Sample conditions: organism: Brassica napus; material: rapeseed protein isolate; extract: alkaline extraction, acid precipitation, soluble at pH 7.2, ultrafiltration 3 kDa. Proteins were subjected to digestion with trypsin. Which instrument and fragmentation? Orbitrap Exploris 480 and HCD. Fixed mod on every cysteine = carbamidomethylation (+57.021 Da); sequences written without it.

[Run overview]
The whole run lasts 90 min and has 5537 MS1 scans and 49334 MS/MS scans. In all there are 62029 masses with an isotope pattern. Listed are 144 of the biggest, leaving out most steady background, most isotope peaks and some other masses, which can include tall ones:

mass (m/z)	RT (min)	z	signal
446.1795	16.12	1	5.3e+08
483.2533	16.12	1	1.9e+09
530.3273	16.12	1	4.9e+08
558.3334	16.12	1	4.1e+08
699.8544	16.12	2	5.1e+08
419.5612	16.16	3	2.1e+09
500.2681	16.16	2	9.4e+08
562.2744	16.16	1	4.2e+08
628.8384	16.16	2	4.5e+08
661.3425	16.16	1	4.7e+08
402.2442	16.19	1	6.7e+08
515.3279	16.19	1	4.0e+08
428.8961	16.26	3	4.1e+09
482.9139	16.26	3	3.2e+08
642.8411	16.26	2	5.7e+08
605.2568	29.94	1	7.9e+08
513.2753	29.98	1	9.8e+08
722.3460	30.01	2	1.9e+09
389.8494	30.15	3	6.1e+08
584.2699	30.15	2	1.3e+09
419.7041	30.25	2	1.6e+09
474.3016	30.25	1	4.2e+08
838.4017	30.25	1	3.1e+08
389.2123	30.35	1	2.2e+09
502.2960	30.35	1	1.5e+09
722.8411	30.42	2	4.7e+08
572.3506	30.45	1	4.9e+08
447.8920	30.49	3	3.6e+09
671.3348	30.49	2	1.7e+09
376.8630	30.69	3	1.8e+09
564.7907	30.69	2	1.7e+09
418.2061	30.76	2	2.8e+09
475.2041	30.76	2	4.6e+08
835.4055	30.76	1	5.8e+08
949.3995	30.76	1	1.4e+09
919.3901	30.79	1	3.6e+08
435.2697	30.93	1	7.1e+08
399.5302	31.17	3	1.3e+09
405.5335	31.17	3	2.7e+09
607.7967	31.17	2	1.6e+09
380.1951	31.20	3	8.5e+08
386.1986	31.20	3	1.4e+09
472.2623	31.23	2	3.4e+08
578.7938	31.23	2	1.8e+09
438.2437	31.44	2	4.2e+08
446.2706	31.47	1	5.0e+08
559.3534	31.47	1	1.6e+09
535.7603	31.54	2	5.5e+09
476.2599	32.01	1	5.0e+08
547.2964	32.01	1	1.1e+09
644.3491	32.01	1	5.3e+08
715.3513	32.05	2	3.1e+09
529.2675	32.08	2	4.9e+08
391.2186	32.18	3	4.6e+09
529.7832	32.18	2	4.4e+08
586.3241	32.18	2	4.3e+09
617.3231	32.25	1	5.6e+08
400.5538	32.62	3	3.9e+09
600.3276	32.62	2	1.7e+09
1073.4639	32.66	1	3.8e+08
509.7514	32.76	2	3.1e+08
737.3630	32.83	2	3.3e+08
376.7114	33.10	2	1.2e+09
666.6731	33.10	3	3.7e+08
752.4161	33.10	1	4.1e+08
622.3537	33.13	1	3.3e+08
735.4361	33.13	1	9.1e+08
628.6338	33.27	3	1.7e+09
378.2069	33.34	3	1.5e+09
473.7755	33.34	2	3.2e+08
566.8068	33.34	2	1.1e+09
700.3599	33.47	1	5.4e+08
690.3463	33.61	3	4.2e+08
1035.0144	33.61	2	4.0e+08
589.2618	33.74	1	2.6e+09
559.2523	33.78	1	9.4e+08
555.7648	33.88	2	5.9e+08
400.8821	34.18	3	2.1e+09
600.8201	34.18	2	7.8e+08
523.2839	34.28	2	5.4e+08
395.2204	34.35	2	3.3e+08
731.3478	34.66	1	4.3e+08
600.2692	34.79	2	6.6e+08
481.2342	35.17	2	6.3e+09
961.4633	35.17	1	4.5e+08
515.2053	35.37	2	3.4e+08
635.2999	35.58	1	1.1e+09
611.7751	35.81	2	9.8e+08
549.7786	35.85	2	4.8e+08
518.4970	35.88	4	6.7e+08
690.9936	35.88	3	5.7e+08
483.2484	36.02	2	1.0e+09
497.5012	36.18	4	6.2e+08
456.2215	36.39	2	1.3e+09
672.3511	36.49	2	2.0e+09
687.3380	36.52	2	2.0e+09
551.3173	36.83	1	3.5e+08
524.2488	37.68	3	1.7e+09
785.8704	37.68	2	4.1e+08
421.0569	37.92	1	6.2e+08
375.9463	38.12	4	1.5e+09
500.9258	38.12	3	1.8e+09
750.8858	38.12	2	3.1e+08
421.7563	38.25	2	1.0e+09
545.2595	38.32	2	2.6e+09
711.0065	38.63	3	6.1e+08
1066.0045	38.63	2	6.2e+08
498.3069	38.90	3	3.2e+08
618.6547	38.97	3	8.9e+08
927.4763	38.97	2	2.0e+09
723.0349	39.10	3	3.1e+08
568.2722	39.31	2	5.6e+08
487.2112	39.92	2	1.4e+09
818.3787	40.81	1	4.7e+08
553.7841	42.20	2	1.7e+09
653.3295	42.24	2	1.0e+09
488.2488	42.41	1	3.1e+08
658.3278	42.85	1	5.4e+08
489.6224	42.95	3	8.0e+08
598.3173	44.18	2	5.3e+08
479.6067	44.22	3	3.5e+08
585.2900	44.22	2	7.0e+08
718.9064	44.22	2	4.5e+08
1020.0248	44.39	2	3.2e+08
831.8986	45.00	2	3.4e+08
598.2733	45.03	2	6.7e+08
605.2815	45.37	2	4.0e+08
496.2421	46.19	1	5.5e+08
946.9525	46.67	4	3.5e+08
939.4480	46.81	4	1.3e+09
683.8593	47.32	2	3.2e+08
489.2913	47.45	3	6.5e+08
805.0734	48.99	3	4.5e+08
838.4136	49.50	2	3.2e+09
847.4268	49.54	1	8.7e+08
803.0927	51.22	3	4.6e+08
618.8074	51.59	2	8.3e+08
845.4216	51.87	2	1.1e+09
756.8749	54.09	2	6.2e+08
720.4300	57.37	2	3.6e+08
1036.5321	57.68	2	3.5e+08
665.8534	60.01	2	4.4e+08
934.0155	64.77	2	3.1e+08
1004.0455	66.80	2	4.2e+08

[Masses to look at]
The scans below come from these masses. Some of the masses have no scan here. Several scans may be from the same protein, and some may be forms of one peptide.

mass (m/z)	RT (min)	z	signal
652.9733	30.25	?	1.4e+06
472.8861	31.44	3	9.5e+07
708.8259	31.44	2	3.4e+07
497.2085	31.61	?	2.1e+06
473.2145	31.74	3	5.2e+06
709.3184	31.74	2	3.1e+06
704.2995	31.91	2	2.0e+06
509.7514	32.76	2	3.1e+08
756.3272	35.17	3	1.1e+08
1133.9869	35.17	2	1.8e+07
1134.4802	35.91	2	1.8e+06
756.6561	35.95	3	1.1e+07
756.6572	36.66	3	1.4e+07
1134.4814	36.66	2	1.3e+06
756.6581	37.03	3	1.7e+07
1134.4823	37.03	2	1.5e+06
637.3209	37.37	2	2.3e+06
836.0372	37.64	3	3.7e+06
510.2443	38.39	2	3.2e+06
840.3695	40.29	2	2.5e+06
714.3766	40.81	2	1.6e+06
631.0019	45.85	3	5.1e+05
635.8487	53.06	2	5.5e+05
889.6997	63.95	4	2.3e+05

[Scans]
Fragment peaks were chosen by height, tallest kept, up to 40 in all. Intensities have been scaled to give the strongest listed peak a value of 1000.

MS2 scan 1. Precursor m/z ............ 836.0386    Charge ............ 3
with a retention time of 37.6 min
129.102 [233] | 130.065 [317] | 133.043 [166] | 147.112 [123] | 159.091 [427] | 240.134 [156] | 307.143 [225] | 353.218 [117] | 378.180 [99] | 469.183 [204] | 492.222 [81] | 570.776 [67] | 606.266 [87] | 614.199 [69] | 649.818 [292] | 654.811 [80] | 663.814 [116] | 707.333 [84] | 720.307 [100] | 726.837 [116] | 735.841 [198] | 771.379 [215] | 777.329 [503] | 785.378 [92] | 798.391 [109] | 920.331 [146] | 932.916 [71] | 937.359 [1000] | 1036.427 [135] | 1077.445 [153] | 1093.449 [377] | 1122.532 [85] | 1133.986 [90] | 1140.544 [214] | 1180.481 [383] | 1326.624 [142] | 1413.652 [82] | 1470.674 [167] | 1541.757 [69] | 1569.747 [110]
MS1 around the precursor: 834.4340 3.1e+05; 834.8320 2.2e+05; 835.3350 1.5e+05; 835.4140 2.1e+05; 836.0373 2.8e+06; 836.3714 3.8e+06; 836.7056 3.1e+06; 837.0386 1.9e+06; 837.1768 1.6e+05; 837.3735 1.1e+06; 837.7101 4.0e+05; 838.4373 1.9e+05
Marked peaks: 147.11 = y1 +K; 307.14 = y2 +C; 378.18 = y3 +A; 492.22 = y4 +N; 606.27 = y5 +N; 720.31 = y6 +N; 777.33 = y7 +G; 937.36 = y8 +C; 469.18 = y8²⁺; 1036.43 = y9 +V; 1093.45 = y10 +G; 1180.48 = y11 +S; 932.92 = y17²⁺; 1077.45 = y19²⁺ +CE; 1133.99 = y20²⁺ +L; 240.13 = b2 +[Gln->pyro-Glu]-QK; 353.22 = b3 +L; 798.39 = b6 +CER; 1140.54 = b10; 570.78 = b10²⁺; 1326.62 = b11 +W; 663.81 = b11²⁺; 1413.65 = b12 +S; 707.33 = b12²⁺; 1470.67 = b13 +G; 735.84 = b13²⁺; 1569.75 = b14 +V; 785.38 = b14²⁺; 129.10 = y1-H2O; 920.33 = y8-NH3; 1122.53 = b10-H2O; 654.81 = b11-H2O²⁺; 726.84 = b13-H2O²⁺; 1541.76 = a14; 133.04 = immonium C(cam); 159.09 = immonium W
Best match: [Gln->pyro-Glu]-QKLCERPSGTWSGVCGNNNACK (0.99)
From: Defensin-like protein 1 (AFP1, P69240) (or a close relative)

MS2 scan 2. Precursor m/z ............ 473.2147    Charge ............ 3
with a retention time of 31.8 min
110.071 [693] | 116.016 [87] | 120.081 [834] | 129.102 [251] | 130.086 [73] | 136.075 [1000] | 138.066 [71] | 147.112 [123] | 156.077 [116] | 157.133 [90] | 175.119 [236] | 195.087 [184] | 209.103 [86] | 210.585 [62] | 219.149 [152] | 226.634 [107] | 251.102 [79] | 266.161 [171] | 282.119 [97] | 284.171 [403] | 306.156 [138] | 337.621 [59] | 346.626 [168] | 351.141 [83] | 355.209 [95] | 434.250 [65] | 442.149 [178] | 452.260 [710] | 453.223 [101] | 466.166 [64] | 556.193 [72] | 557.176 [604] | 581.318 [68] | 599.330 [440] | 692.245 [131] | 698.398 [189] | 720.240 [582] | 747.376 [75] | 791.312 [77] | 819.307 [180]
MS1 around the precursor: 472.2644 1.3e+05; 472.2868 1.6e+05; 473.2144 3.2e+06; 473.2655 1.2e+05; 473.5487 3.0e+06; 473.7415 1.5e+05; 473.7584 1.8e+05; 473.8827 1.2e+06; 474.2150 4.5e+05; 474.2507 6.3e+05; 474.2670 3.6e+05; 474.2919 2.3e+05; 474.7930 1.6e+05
Marked peaks: 147.11 = y1 +K; 284.17 = y2 +H; 355.21 = y3 +A; 452.26 = y4 +P; 226.63 = y4²⁺; 599.33 = y5 +F; 698.40 = y6 +V; 195.09 = b2 +HG; 282.12 = b3 +S; 442.15 = b4 +C; 557.18 = b5 +N[Deamidated]; 720.24 = b6 +Y; 819.31 = b7 +V; 129.10 = y1-H2O; 130.09 = y1-NH3; 266.16 = y2-H2O; 434.25 = y4-H2O; 692.25 = a6; 791.31 = a7; 209.10 = internal-AH; 306.16 = internal-PAH; 453.22 = internal-FPAH; 110.07 = immonium H; 120.08 = immonium F; 136.08 = immonium Y
Best match: HGSCN[Deamidated]YVFPAHK (0.98)
From: Defensin-like protein 1 (AFP1, P69240) (or a close relative)

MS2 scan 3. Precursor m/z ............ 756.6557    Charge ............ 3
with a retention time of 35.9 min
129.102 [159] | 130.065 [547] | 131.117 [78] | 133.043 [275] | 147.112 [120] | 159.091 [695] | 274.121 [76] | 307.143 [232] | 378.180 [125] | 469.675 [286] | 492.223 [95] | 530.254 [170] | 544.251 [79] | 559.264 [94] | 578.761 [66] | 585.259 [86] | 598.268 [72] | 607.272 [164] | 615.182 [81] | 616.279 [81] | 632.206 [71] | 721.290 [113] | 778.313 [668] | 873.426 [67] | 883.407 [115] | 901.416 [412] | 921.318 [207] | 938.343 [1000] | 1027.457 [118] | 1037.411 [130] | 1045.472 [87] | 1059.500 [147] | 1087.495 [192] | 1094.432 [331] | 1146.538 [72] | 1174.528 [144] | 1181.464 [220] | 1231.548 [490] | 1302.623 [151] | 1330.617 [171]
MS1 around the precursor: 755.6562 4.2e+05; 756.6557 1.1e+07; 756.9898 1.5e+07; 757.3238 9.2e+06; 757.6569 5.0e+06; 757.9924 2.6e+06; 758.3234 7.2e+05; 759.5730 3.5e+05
Compared with scan 1, the neutral mass is about 238.15 Da lighter. Recurring here: that scan's y1, y2, y3 and y4.
Marked peaks: 147.11 = y1 +K; 307.14 = y2 +C; 378.18 = y3 +A; 492.22 = y4 +N; 721.29 = y6 +NN[Deamidated]; 778.31 = y7 +G; 938.34 = y8 +C; 469.68 = y8²⁺; 1037.41 = y9 +V; 1094.43 = y10 +G; 1181.46 = y11 +S; 274.12 = b2 +LC; 559.26 = b4 +ER; 901.42 = b8; 1087.50 = b9 +W; 544.25 = b9²⁺; 1174.53 = b10 +S; 1231.55 = b11 +G; 616.28 = b11²⁺; 1330.62 = b12 +V; 129.10 = y1-H2O; 921.32 = y8-NH3; 883.41 = b8-H2O; 578.76 = b10-H2O²⁺; 607.27 = b11-H2O²⁺; 873.43 = a8; 1059.50 = a9; 1146.54 = a10; 1302.62 = a12; 133.04 = immonium C(cam); 159.09 = immonium W
Best match: LCERPSGTWSGVCGNN[Deamidated]NACK (0.55); alternatively LCERPSGTWSGVCGN[Deamidated]NNACK (0.35); alternatively LCERPSGTWSGVCGNNN[Deamidated]ACK (0.10)
From: Defensin-like protein 1 (AFP1, P69240) (or a close relative)

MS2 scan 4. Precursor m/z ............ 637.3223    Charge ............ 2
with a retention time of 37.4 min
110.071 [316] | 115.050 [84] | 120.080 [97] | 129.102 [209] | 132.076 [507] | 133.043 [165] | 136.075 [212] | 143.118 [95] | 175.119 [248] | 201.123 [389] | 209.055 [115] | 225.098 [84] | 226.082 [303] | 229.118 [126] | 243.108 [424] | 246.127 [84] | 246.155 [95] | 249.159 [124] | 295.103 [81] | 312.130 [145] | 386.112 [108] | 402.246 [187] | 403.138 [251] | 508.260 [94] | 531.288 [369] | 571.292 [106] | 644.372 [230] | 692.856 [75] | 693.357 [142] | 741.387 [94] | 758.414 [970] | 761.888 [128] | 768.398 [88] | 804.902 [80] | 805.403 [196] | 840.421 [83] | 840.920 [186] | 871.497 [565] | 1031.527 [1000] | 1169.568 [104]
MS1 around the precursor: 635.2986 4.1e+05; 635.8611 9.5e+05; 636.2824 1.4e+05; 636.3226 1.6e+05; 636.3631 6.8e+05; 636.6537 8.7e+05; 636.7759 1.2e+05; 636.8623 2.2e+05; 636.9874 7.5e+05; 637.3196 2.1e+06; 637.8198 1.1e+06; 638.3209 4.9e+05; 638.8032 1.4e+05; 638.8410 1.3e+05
Marked peaks: 175.12 = y1 +R; 246.16 = y2 +A; 402.25 = y3 +K[Formyl]; 531.29 = y4 +E; 644.37 = y5 +L; 758.41 = y6 +N; 871.50 = y7 +I; 1031.53 = y8 +C; 243.11 = b2 +NQ; 403.14 = b3 +C; 741.39 = y6-NH3; 571.29 = y9-H2O²⁺; 225.10 = b2-H2O; 226.08 = b2-NH3; 386.11 = b3-NH3; 133.04 = immonium C(cam)
Best match: NQCINLEK[Formyl]AR (0.90)
From: Defensin-like protein 1 (AFP1, P69240)

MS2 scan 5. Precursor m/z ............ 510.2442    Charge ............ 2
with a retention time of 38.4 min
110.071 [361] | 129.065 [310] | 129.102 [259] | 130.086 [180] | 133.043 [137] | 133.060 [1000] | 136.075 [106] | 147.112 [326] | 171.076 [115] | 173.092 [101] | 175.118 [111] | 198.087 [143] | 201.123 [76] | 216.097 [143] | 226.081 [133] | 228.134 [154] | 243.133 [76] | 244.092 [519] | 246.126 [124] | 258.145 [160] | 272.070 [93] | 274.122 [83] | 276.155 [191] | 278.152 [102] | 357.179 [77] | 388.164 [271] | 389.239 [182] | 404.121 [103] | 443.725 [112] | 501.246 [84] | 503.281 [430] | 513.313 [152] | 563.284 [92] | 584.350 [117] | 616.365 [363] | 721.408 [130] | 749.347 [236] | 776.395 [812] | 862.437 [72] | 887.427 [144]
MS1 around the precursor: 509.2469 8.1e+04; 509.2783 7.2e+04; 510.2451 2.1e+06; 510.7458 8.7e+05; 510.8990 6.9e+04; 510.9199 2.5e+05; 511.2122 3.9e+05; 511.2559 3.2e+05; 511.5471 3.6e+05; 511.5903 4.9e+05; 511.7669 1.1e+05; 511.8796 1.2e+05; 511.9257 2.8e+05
Marked peaks: 147.11 = y1 +K; 276.16 = y2 +E; 389.24 = y3 +L; 503.28 = y4 +N; 616.37 = y5 +I; 776.40 = y6 +C; 244.09 = b2 +N[Deamidated]Q; 404.12 = b3 +C; 129.10 = y1-H2O; 130.09 = y1-NH3; 258.15 = y2-H2O; 887.43 = y7-NH3; 443.73 = y7-H2O²⁺; 226.08 = b2-H2O; 216.10 = a2; 228.13 = internal-IN; 243.13 = internal-LE; 246.13 = internal-CI-CO; 274.12 = internal-CI; 357.18 = internal-NLE; 388.16 = internal-CIN; 501.25 = internal-CINL; 133.04 = immonium C(cam)
Best match: N[Deamidated]QCINLEK (0.95); alternatively NQ[Deamidated]CINLEK (0.05)
From: Defensin-like protein 1 (AFP1, P69240)

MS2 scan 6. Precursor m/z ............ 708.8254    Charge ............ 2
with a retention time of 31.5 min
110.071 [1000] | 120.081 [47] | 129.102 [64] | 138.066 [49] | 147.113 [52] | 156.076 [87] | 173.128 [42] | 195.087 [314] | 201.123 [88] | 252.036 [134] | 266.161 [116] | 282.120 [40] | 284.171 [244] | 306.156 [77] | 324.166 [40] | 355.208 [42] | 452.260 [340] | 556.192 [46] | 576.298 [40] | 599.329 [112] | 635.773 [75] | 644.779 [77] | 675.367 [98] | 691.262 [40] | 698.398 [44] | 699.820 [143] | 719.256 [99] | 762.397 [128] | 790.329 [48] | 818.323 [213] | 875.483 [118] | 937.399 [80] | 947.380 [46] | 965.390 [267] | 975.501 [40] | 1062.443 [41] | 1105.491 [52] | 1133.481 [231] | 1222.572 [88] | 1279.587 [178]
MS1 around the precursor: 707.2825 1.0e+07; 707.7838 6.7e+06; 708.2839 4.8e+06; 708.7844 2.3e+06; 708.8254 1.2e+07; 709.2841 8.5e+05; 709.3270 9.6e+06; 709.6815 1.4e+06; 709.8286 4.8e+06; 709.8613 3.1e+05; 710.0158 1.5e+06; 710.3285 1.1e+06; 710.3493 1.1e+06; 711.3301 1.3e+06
Compared with scan 2, the neutral mass is about 0.99 Da lighter. The peaks in common include scan 2's b2, b3, y1, y2, y3, y4, y5 and y6. Shifted by that mass: that scan's b5 to 556.19, b6 to 719.26, b7 to 818.32.
Marked peaks: 147.11 = y1 +K; 284.17 = y2 +H; 355.21 = y3 +A; 452.26 = y4 +P; 599.33 = y5 +F; 698.40 = y6 +V; 975.50 = y8 +NY; 1222.57 = y10 +SC; 1279.59 = y11 +G; 195.09 = b2 +HG; 282.12 = b3 +S; 556.19 = b5 +CN; 719.26 = b6 +Y; 818.32 = b7 +V; 965.39 = b8 +F; 1062.44 = b9 +P; 1133.48 = b10 +A; 635.77 = b11²⁺ +H; 129.10 = y1-H2O; 266.16 = y2-H2O; 947.38 = b8-H2O; 691.26 = a6; 790.33 = a7; 937.40 = a8; 1105.49 = a10; 699.82 = prec-H2O²⁺; 306.16 = internal-PAH; 110.07 = immonium H; 120.08 = immonium F
Best match: HGSCNYVFPAHK (0.99)
From: Defensin-like protein 1 (AFP1, P69240) (or a close relative)

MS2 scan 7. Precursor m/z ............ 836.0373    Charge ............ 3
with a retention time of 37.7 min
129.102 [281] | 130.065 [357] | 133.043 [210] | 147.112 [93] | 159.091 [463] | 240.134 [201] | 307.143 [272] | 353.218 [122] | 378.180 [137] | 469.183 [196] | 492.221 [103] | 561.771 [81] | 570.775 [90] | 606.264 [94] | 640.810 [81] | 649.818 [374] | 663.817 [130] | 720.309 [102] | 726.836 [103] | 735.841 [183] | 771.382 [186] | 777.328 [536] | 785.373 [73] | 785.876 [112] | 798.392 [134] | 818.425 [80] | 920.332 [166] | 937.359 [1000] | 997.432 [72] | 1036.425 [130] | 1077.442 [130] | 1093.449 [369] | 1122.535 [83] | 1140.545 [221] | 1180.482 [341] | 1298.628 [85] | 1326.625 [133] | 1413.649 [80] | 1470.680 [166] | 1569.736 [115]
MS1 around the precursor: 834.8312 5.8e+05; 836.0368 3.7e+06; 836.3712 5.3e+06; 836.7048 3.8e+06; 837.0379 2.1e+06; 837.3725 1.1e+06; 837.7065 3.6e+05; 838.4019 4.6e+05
The same precursor as scan 1 and at about the same time. Shared peaks include that scan's y6, y7, y8, y8²⁺, y9, y10, y11 and y19²⁺.
Marked peaks: 147.11 = y1 +K; 307.14 = y2 +C; 378.18 = y3 +A; 492.22 = y4 +N; 606.26 = y5 +N; 720.31 = y6 +N; 777.33 = y7 +G; 937.36 = y8 +C; 469.18 = y8²⁺; 1036.43 = y9 +V; 1093.45 = y10 +G; 1180.48 = y11 +S; 997.43 = y18²⁺; 1077.44 = y19²⁺ +C; 240.13 = b2 +[Gln->pyro-Glu]-QK; 353.22 = b3 +L; 798.39 = b6 +CER; 1140.55 = b10; 570.78 = b10²⁺; 1326.63 = b11 +W; 663.82 = b11²⁺; 1413.65 = b12 +S; 1470.68 = b13 +G; 735.84 = b13²⁺; 1569.74 = b14 +V; 785.37 = b14²⁺; 129.10 = y1-H2O; 920.33 = y8-NH3; 1122.54 = b10-H2O; 561.77 = b10-H2O²⁺; 726.84 = b13-H2O²⁺; 1298.63 = a11; 133.04 = immonium C(cam); 159.09 = immonium W; 785.88 = b14²⁺ M+1
Best match: [Gln->pyro-Glu]-QKLCERPSGTWSGVCGNNNACK (0.99)
From: Defensin-like protein 1 (AFP1, P69240) (or a close relative)

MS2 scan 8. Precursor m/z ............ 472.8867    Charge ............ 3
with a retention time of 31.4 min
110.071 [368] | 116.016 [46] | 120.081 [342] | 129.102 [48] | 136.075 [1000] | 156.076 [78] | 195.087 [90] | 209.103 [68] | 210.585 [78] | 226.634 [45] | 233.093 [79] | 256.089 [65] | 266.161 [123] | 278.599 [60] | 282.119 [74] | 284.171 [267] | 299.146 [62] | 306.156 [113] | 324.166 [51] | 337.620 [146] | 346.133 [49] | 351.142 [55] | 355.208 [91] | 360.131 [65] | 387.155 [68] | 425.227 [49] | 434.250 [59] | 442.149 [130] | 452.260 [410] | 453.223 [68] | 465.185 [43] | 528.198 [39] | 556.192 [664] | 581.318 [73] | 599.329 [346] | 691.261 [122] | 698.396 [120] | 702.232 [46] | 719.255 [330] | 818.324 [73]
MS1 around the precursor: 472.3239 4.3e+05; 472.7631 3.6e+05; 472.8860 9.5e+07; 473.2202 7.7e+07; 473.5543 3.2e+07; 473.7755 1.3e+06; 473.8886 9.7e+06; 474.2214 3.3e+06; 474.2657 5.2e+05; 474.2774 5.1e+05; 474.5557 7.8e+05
Same neutral mass as scan 6, in a different charge state and at about the same time. Shared peaks include that scan's b5, b6, b7, y2, y3, y4, y5 and y6.
Marked peaks: 284.17 = y2 +HK; 355.21 = y3 +A; 452.26 = y4 +P; 226.63 = y4²⁺; 599.33 = y5 +F; 698.40 = y6 +V; 195.09 = b2 +HG; 282.12 = b3 +S; 442.15 = b4 +C; 556.19 = b5 +N; 278.60 = b5²⁺; 719.26 = b6 +Y; 360.13 = b6²⁺; 818.32 = b7 +V; 129.10 = y1-H2O; 266.16 = y2-H2O; 434.25 = y4-H2O; 702.23 = b6-NH3; 528.20 = a5; 691.26 = a6; 209.10 = internal-AH; 306.16 = internal-PAH; 453.22 = internal-FPAH; 110.07 = immonium H; 120.08 = immonium F; 136.08 = immonium Y
Best match: HGSCNYVFPAHK (0.99)
From: Defensin-like protein 1 (AFP1, P69240) (or a close relative)

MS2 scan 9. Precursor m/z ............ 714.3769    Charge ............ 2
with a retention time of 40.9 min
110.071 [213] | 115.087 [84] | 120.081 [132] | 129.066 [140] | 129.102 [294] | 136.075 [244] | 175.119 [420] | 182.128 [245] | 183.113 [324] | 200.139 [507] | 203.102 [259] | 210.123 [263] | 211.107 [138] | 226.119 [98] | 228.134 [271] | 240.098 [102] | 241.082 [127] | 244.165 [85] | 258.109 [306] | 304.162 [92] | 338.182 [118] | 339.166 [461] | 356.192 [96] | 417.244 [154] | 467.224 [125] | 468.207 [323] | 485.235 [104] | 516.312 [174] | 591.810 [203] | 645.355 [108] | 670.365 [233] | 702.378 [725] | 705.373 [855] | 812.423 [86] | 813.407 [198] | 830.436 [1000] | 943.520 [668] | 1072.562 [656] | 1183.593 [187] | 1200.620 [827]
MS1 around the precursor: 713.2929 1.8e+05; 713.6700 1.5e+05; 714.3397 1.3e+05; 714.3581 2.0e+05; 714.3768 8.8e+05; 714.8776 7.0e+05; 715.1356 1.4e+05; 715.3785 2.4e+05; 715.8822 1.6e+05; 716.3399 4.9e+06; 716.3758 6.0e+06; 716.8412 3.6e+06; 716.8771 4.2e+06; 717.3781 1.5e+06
Marked peaks: 175.12 = y1 +R; 304.16 = y2 +E; 417.24 = y3 +L; 516.31 = y4 +V; 645.36 = y5 +E; 702.38 = y6 +G; 830.44 = y7 +Q; 943.52 = y8 +I; 1072.56 = y9 +E; 1200.62 = y10 +Q; 228.13 = b2 +QV; 356.19 = b3 +Q; 485.24 = b4 +E; 812.42 = y7-H2O; 813.41 = y7-NH3; 1183.59 = y10-NH3; 591.81 = y10-H2O²⁺; 210.12 = b2-H2O; 211.11 = b2-NH3; 338.18 = b3-H2O; 339.17 = b3-NH3; 467.22 = b4-H2O; 468.21 = b4-NH3; 200.14 = a2; 705.37 = prec-H2O²⁺; 240.10 = internal-QE-H2O; 258.11 = internal-QE
Best match: QVQEIQGEVLER (0.99)
From: BnaCnng14650D protein (BnaCnng14650D, A0A078IDR1)

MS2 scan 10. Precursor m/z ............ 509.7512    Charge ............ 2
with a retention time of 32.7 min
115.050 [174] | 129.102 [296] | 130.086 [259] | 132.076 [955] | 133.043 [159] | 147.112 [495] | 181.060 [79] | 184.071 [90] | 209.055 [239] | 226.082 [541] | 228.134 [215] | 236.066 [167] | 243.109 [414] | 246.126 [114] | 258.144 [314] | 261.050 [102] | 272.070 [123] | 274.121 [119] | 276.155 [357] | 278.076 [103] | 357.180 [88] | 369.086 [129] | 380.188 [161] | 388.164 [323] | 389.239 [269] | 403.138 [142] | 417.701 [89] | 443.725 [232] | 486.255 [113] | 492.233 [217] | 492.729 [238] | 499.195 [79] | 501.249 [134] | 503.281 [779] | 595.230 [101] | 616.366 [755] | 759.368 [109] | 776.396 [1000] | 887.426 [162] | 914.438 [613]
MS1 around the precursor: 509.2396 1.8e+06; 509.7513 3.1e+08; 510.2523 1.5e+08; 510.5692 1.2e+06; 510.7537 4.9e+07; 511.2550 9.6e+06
Relative to scan 5, this peptide measures about 0.99 Da lighter. Recurring here: that scan's y1, y2, y3, y4, y5 and y6. Shifted by that mass: scan 5's b2 to 243.11, b3 to 403.14.
Marked peaks: 147.11 = y1 +K; 276.16 = y2 +E; 389.24 = y3 +L; 503.28 = y4 +N; 616.37 = y5 +I; 776.40 = y6 +C; 243.11 = b2 +NQ; 403.14 = b3 +C; 129.10 = y1-H2O; 130.09 = y1-NH3; 258.14 = y2-H2O; 486.26 = y4-NH3; 759.37 = y6-NH3; 380.19 = y6-NH3²⁺; 887.43 = y7-NH3; 443.73 = y7-H2O²⁺; 226.08 = b2-NH3; 499.20 = b4-NH3; 228.13 = internal-IN; 246.13 = internal-CI-CO; 274.12 = internal-CI; 388.16 = internal-CIN; 501.25 = internal-CINL; 133.04 = immonium C(cam)
Best match: NQCINLEK (0.99)
From: Defensin-like protein 1 (AFP1, P69240)

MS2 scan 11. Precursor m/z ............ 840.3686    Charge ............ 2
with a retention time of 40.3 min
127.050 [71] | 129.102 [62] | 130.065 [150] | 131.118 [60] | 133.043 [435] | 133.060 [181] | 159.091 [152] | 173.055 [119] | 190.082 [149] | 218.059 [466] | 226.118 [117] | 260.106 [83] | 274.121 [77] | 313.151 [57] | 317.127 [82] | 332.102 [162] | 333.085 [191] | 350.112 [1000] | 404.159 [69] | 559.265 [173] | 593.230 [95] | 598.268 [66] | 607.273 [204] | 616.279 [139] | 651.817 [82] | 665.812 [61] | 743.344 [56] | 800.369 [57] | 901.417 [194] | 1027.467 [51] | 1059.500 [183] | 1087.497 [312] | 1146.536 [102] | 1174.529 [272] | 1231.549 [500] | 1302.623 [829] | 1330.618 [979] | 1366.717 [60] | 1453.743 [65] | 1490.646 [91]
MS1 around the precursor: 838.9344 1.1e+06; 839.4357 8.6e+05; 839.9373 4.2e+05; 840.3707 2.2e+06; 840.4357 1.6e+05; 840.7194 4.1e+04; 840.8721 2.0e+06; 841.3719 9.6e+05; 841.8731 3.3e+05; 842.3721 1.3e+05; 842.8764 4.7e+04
Marked peaks: 133.06 = y1 +N; 190.08 = y2 +G; 350.11 = y3 +C; 593.23 = y6 +SGV; 274.12 = b2 +LC; 559.27 = b4 +ER; 743.34 = b6 +PS; 800.37 = b7 +G; 901.42 = b8 +T; 1087.50 = b9 +W; 1174.53 = b10 +S; 1231.55 = b11 +G; 616.28 = b11²⁺; 1330.62 = b12 +V; 665.81 = b12²⁺; 1490.65 = b13 +C; 173.06 = y2-NH3; 332.10 = y3-H2O; 333.09 = y3-NH3; 607.27 = b11-H2O²⁺; 1059.50 = a9; 1146.54 = a10; 1302.62 = a12; 218.06 = internal-CG; 260.11 = internal-VC; 317.13 = internal-GVC; 404.16 = internal-SGVC; 133.04 = immonium C(cam); 159.09 = immonium W
Best match: LCERPSGTWSGVCGN (0.99)
From: Defensin-like protein 1 (AFP1, P69240) (or a close relative)

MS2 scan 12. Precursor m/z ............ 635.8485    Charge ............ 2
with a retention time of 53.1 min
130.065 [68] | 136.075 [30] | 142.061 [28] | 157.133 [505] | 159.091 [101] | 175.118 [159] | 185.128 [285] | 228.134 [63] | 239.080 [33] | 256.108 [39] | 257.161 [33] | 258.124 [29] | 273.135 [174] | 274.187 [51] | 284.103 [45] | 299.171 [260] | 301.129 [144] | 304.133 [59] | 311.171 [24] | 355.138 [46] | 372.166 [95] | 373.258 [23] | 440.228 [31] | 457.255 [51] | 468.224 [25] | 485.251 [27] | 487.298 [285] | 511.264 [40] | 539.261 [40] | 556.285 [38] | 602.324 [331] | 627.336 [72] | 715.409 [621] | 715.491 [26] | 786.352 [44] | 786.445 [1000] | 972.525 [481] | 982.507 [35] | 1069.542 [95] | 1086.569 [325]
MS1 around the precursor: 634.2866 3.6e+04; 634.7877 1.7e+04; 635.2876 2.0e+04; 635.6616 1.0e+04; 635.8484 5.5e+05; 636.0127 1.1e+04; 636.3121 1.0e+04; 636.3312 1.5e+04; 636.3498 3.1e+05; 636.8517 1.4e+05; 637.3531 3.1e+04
Marked peaks: 175.12 = y1 +R; 274.19 = y2 +V; 373.26 = y3 +V; 487.30 = y4 +N; 602.32 = y5 +D; 715.41 = y6 +I; 786.45 = y7 +A; 972.53 = y8 +W; 1086.57 = y9 +N; 185.13 = b2 +AL; 299.17 = b3 +N; 485.25 = b4 +W; 556.29 = b5 +A; 257.16 = y2-NH3; 1069.54 = y9-NH3; 468.22 = b4-NH3; 539.26 = b5-NH3; 157.13 = a2; 457.26 = a4; 627.34 = prec-NH3²⁺; 228.13 = internal-LN; 258.12 = internal-WA; 273.14 = internal-NW-CO; 301.13 = internal-NW; 372.17 = internal-NWA; 159.09 = immonium W
Best match: ALNWAIDNVVR (0.99)
From: hypothetical protein (DARMORV10_A05P32710.1, A0A816UCQ3)

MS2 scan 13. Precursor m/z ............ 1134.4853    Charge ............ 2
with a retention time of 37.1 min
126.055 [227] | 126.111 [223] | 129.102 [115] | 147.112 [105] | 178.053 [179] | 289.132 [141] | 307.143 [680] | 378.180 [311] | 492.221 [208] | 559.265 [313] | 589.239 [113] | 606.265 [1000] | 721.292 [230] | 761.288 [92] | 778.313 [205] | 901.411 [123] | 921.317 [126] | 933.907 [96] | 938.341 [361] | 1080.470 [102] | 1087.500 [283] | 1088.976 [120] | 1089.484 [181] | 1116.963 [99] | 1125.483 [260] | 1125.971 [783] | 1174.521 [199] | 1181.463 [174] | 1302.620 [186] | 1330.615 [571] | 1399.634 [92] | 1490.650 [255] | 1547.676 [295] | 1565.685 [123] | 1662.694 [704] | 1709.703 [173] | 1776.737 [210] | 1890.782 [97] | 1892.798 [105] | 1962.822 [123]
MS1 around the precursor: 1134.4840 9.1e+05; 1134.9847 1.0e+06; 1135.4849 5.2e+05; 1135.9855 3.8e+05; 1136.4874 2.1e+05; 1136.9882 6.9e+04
Compared with scan 11, this peptide measures about 588.23 Da heavier. The peaks in common include that scan's b4, b8, b9, b10, b12 and b13. Shifted by that mass: scan 11's y1 to 721.29 (y6 here), y2 to 778.31 (y7 here), y3 to 938.34 (y8 here), y6 to 1181.46 (y11 here).
Marked peaks: 147.11 = y1 +K; 307.14 = y2 +C; 378.18 = y3 +A; 492.22 = y4 +N; 606.27 = y5 +N; 721.29 = y6 +N[Deamidated]; 778.31 = y7 +G; 938.34 = y8 +C; 1181.46 = y11 +SGV; 1709.70 = y16; 559.27 = b4; 901.41 = b8; 1087.50 = b9 +W; 1174.52 = b10 +S; 1330.62 = b12 +GV; 1490.65 = b13 +C; 1547.68 = b14 +G; 1662.69 = b15 +N[Deamidated]; 1776.74 = b16 +N; 1890.78 = b17 +N; 129.10 = y1-H2O; 289.13 = y2-H2O; 589.24 = y5-NH3; 761.29 = y7-NH3; 921.32 = y8-NH3; 1302.62 = a12; 1125.48 = prec-H2O²⁺; 1125.97 = prec-NH3²⁺
Best match: LCERPSGTWSGVCGN[Deamidated]NNACK (0.98)
From: Defensin-like protein 1 (AFP1, P69240) (or a close relative)

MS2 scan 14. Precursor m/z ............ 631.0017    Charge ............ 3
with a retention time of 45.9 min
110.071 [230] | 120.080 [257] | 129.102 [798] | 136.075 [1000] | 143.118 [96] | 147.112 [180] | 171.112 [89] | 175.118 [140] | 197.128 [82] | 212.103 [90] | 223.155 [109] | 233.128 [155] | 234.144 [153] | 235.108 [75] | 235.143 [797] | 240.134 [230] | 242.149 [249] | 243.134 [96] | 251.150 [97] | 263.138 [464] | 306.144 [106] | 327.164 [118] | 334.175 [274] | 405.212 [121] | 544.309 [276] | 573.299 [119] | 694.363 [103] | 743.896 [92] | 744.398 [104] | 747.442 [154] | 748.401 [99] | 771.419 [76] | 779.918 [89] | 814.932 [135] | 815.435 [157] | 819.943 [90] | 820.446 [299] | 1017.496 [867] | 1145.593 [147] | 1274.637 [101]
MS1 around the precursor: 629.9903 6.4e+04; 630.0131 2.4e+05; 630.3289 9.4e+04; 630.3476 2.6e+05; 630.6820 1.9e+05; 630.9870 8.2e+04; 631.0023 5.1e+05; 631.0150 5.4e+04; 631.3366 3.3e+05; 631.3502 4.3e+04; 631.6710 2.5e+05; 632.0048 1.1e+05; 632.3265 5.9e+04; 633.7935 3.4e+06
Marked peaks: 147.11 = y1 +K; 234.14 = y2 +S; 544.31 = y5 +PNV; 748.40 = y7 +GF; 1017.50 = y10 +PGD; 1145.59 = y11 +K; 573.30 = y11²⁺; 1274.64 = y12 +E; 694.36 = y13²⁺ +L; 743.90 = y14²⁺ +V; 814.93 = y16²⁺ +AA; 263.14 = b2 +VY; 334.18 = b3 +A; 405.21 = b4 +A; 129.10 = y1-H2O; 235.14 = a2; 143.12 = internal-AV-CO; 171.11 = internal-AV; 212.10 = internal-PN; 235.11 = internal-YA; 242.15 = internal-AAV; 243.13 = internal-LE; 306.14 = internal-YAA; 120.08 = immonium F; 136.08 = immonium Y; 744.40 = y14²⁺ M+1; 815.44 = y16²⁺ M+1
Best match: VYAAVLEKPGDGFPNVSK (0.99)
From: hypothetical protein (DARMORV10_C09P64760.1, A0A816JCF8)

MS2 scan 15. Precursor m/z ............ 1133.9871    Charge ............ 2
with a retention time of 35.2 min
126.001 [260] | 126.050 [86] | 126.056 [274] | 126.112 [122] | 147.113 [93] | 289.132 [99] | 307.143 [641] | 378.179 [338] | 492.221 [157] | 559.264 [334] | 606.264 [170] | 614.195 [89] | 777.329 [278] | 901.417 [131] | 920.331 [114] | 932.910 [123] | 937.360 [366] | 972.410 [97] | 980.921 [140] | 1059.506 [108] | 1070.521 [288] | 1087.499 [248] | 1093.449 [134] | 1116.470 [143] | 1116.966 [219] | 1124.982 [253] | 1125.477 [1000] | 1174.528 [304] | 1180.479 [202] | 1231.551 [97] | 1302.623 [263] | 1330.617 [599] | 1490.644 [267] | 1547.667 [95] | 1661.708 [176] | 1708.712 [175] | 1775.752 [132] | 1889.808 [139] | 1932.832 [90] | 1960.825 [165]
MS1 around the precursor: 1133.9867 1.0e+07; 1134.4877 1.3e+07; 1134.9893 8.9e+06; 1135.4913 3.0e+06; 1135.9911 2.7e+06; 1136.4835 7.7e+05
Relative to scan 13, this peptide measures about 1.00 Da lighter. The peaks in common include that scan's b12, b13, b14, y1, y2, y3, y4 and y5. Shifted by that mass: scan 13's b15 to 1661.71, b16 to 1775.75, b17 to 1889.81, y7 to 777.33, y8 to 937.36.
Marked peaks: 147.11 = y1 +K; 307.14 = y2 +C; 378.18 = y3 +A; 492.22 = y4 +N; 606.26 = y5 +N; 777.33 = y7 +GN; 937.36 = y8 +C; 1093.45 = y10 +GV; 1180.48 = y11 +S; 1708.71 = y16; 932.91 = y17²⁺ +R; 559.26 = b4; 901.42 = b8; 1087.50 = b9 +W; 1174.53 = b10 +S; 1231.55 = b11 +G; 1330.62 = b12 +V; 1490.64 = b13 +C; 1547.67 = b14 +G; 1661.71 = b15 +N; 1775.75 = b16 +N; 1889.81 = b17 +N; 1960.83 = b18 +A; 980.92 = b18²⁺; 289.13 = y2-H2O; 920.33 = y8-NH3; 972.41 = b18-NH3²⁺; 1059.51 = a9; 1302.62 = a12; 1932.83 = a18; 1124.98 = prec-H2O²⁺; 1125.48 = prec-NH3²⁺
Best match: LCERPSGTWSGVCGNNNACK (0.99)
From: Defensin-like protein 1 (AFP1, P69240) (or a close relative)

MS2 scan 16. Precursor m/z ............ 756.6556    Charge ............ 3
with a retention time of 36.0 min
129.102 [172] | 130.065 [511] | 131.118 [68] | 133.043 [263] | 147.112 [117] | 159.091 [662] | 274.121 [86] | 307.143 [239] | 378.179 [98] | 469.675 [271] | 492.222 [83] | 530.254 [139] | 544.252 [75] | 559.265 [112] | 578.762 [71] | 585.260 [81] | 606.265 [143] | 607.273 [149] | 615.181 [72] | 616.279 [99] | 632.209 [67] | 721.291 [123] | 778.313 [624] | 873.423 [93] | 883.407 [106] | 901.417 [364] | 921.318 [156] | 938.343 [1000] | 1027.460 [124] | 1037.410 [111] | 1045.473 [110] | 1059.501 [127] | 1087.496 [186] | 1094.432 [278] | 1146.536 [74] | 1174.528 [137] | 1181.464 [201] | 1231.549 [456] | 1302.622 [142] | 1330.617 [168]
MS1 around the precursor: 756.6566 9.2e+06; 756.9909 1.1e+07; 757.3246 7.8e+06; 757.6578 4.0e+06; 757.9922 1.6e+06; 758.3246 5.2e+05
The same neutral mass as scan 13, at another charge. Recurring here: scan 13's y2, y3, y4, y5, y6, y7, y8 and y11.
Marked peaks: 147.11 = y1 +K; 307.14 = y2 +C; 378.18 = y3 +A; 492.22 = y4 +N; 606.27 = y5 +N; 721.29 = y6 +N[Deamidated]; 778.31 = y7 +G; 938.34 = y8 +C; 469.68 = y8²⁺; 1037.41 = y9 +V; 1094.43 = y10 +G; 1181.46 = y11 +S; 274.12 = b2 +LC; 559.27 = b4 +ER; 901.42 = b8; 1087.50 = b9 +W; 544.25 = b9²⁺; 1174.53 = b10 +S; 1231.55 = b11 +G; 616.28 = b11²⁺; 1330.62 = b12 +V; 129.10 = y1-H2O; 921.32 = y8-NH3; 883.41 = b8-H2O; 578.76 = b10-H2O²⁺; 607.27 = b11-H2O²⁺; 873.42 = a8; 1059.50 = a9; 1146.54 = a10; 1302.62 = a12; 133.04 = immonium C(cam); 159.09 = immonium W
Best match: LCERPSGTWSGVCGN[Deamidated]NNACK (0.90); alternatively LCERPSGTWSGVCGNN[Deamidated]NACK (0.05)
From: Defensin-like protein 1 (AFP1, P69240) (or a close relative)

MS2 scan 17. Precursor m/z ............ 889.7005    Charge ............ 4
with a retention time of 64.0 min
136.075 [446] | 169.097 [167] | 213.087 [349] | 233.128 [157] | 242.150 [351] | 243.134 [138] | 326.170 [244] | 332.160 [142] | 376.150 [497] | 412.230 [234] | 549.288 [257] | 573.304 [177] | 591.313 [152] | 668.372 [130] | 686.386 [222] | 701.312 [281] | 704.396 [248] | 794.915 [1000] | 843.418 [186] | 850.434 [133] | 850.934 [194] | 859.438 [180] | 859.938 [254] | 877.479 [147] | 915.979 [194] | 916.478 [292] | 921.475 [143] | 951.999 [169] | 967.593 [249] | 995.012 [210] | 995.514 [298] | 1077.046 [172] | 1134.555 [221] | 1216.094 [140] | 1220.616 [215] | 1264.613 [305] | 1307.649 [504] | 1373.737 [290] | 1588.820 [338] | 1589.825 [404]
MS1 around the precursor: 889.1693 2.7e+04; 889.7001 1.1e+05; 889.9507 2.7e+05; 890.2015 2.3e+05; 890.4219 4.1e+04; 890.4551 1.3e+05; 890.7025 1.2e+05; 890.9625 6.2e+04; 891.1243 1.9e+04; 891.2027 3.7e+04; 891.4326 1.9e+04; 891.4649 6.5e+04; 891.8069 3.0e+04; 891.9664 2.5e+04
Marked peaks: 412.23 = y3 +HQK; 549.29 = y4 +H; 921.48 = y7 +MQI; 1220.62 = y10 +GEI; 1307.65 = y11 +S; 1588.82 = y14 +PAI; 794.92 = y14²⁺; 859.44 = y15²⁺ +E; 915.98 = y16²⁺ +L; 995.01 = y18²⁺ +SA; 242.15 = b2 +IQ; 591.31 = b5 +TFT; 704.40 = b6 +L; 916.48 = b8 +PD; 850.43 = y15-H2O²⁺; 326.17 = b3-NH3; 686.39 = b6-H2O; 169.10 = internal-PA; 213.09 = internal-PD; 243.13 = internal-LE; 376.15 = internal-PYD; 701.31 = internal-PDLPYD; 136.08 = immonium Y; 850.93 = y15-H2O²⁺ M+1; 859.94 = y15²⁺ M+1; 995.51 = y18²⁺ M+1; 1589.83 = y14 M+1
Best match: IQTFTLPDLPYDYSALEPAISGEIMQIHHQK (0.90)
From: Superoxide dismutase (HID58_003658, A0ABQ8ER16)

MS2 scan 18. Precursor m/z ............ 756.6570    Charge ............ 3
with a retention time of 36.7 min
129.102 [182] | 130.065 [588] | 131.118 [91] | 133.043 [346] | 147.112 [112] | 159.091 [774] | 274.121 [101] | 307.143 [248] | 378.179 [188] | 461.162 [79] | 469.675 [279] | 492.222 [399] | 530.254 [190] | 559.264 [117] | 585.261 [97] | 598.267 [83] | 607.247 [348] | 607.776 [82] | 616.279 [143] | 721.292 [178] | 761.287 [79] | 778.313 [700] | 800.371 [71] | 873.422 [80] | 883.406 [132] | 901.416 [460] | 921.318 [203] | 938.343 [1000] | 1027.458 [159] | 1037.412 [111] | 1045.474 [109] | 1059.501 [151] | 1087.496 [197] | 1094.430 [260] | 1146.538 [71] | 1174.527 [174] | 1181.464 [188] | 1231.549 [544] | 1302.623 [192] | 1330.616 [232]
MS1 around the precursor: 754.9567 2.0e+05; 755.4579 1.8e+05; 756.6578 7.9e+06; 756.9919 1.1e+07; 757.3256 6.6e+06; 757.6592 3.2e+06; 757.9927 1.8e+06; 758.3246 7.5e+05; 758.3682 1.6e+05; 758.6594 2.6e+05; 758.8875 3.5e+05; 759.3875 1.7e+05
Same precursor as scan 16. A modification may sit on another residue here, which would move the fragments between the two sites. Recurring here: that scan's y4, y6, y7, y8, y8²⁺, y9, y10 and y11.
Marked peaks: 147.11 = y1 +K; 307.14 = y2 +C; 378.18 = y3 +A; 492.22 = y4 +N; 607.25 = y5 +N[Deamidated]; 721.29 = y6 +N; 778.31 = y7 +G; 938.34 = y8 +C; 469.68 = y8²⁺; 1037.41 = y9 +V; 1094.43 = y10 +G; 1181.46 = y11 +S; 274.12 = b2 +LC; 559.26 = b4 +ER; 800.37 = b7 +PSG; 901.42 = b8 +T; 1087.50 = b9 +W; 1174.53 = b10 +S; 1231.55 = b11 +G; 616.28 = b11²⁺; 1330.62 = b12 +V; 129.10 = y1-H2O; 761.29 = y7-NH3; 921.32 = y8-NH3; 461.16 = y8-NH3²⁺; 883.41 = b8-H2O; 873.42 = a8; 1059.50 = a9; 1146.54 = a10; 1302.62 = a12; 133.04 = immonium C(cam); 159.09 = immonium W
Best match: LCERPSGTWSGVCGNN[Deamidated]NACK (0.85); alternatively LCERPSGTWSGVCGNNN[Deamidated]ACK (0.10)
From: Defensin-like protein 1 (AFP1, P69240) (or a close relative)

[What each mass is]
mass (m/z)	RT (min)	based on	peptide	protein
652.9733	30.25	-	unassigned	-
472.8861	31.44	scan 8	HGSCNYVFPAHK	AFP1 (or a close relative)
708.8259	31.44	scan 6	HGSCNYVFPAHK	AFP1 (or a close relative)
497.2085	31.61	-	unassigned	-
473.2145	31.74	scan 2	HGSCN[Deamidated]YVFPAHK	AFP1 (or a close relative)
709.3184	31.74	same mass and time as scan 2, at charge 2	HGSCN[Deamidated]YVFPAHK	AFP1 (or a close relative)
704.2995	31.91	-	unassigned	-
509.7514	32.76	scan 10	NQCINLEK	AFP1
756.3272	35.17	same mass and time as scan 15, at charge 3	LCERPSGTWSGVCGNNNACK	AFP1 (or a close relative)
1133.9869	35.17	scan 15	LCERPSGTWSGVCGNNNACK	AFP1 (or a close relative)
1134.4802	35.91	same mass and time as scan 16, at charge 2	LCERPSGTWSGVCGN[Deamidated]NNACK (site uncertain)	AFP1 (or a close relative)
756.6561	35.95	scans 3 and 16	LCERPSGTWSGVCGN[Deamidated]NNACK (site uncertain)	AFP1 (or a close relative)
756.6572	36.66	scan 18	LCERPSGTWSGVCGNN[Deamidated]NACK (site uncertain)	AFP1 (or a close relative)
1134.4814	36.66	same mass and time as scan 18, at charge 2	LCERPSGTWSGVCGNN[Deamidated]NACK (site uncertain)	AFP1 (or a close relative)
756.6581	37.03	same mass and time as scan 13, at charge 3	LCERPSGTWSGVCGN[Deamidated]NNACK	AFP1 (or a close relative)
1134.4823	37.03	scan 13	LCERPSGTWSGVCGN[Deamidated]NNACK	AFP1 (or a close relative)
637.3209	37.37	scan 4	NQCINLEK[Formyl]AR	AFP1
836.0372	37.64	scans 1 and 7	[Gln->pyro-Glu]-QKLCERPSGTWSGVCGNNNACK	AFP1 (or a close relative)
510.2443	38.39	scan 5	N[Deamidated]QCINLEK (site uncertain)	AFP1
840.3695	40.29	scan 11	LCERPSGTWSGVCGN	AFP1 (or a close relative)
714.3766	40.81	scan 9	QVQEIQGEVLER	BnaCnng14650D protein (A0A078IDR1)
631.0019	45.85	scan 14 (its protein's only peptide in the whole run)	VYAAVLEKPGDGFPNVSK	hypothetical protein (A0A816JCF8) (rests on one peptide)
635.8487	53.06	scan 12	ALNWAIDNVVR	hypothetical protein (A0A816UCQ3)
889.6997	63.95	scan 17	IQTFTLPDLPYDYSALEPAISGEIMQIHHQK	Superoxide dismutase (A0ABQ8ER16)

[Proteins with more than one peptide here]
- Scans 1, 2, 3, 4, 5, 6, 7, 8, 10, 11, 13, 15, 16 and 18: 6 peptides of Defensin-like protein 1 (AFP1, P69240). These scans cover residues 1-44 of its 44 residues. 4 of the peptides could also come from a close relative.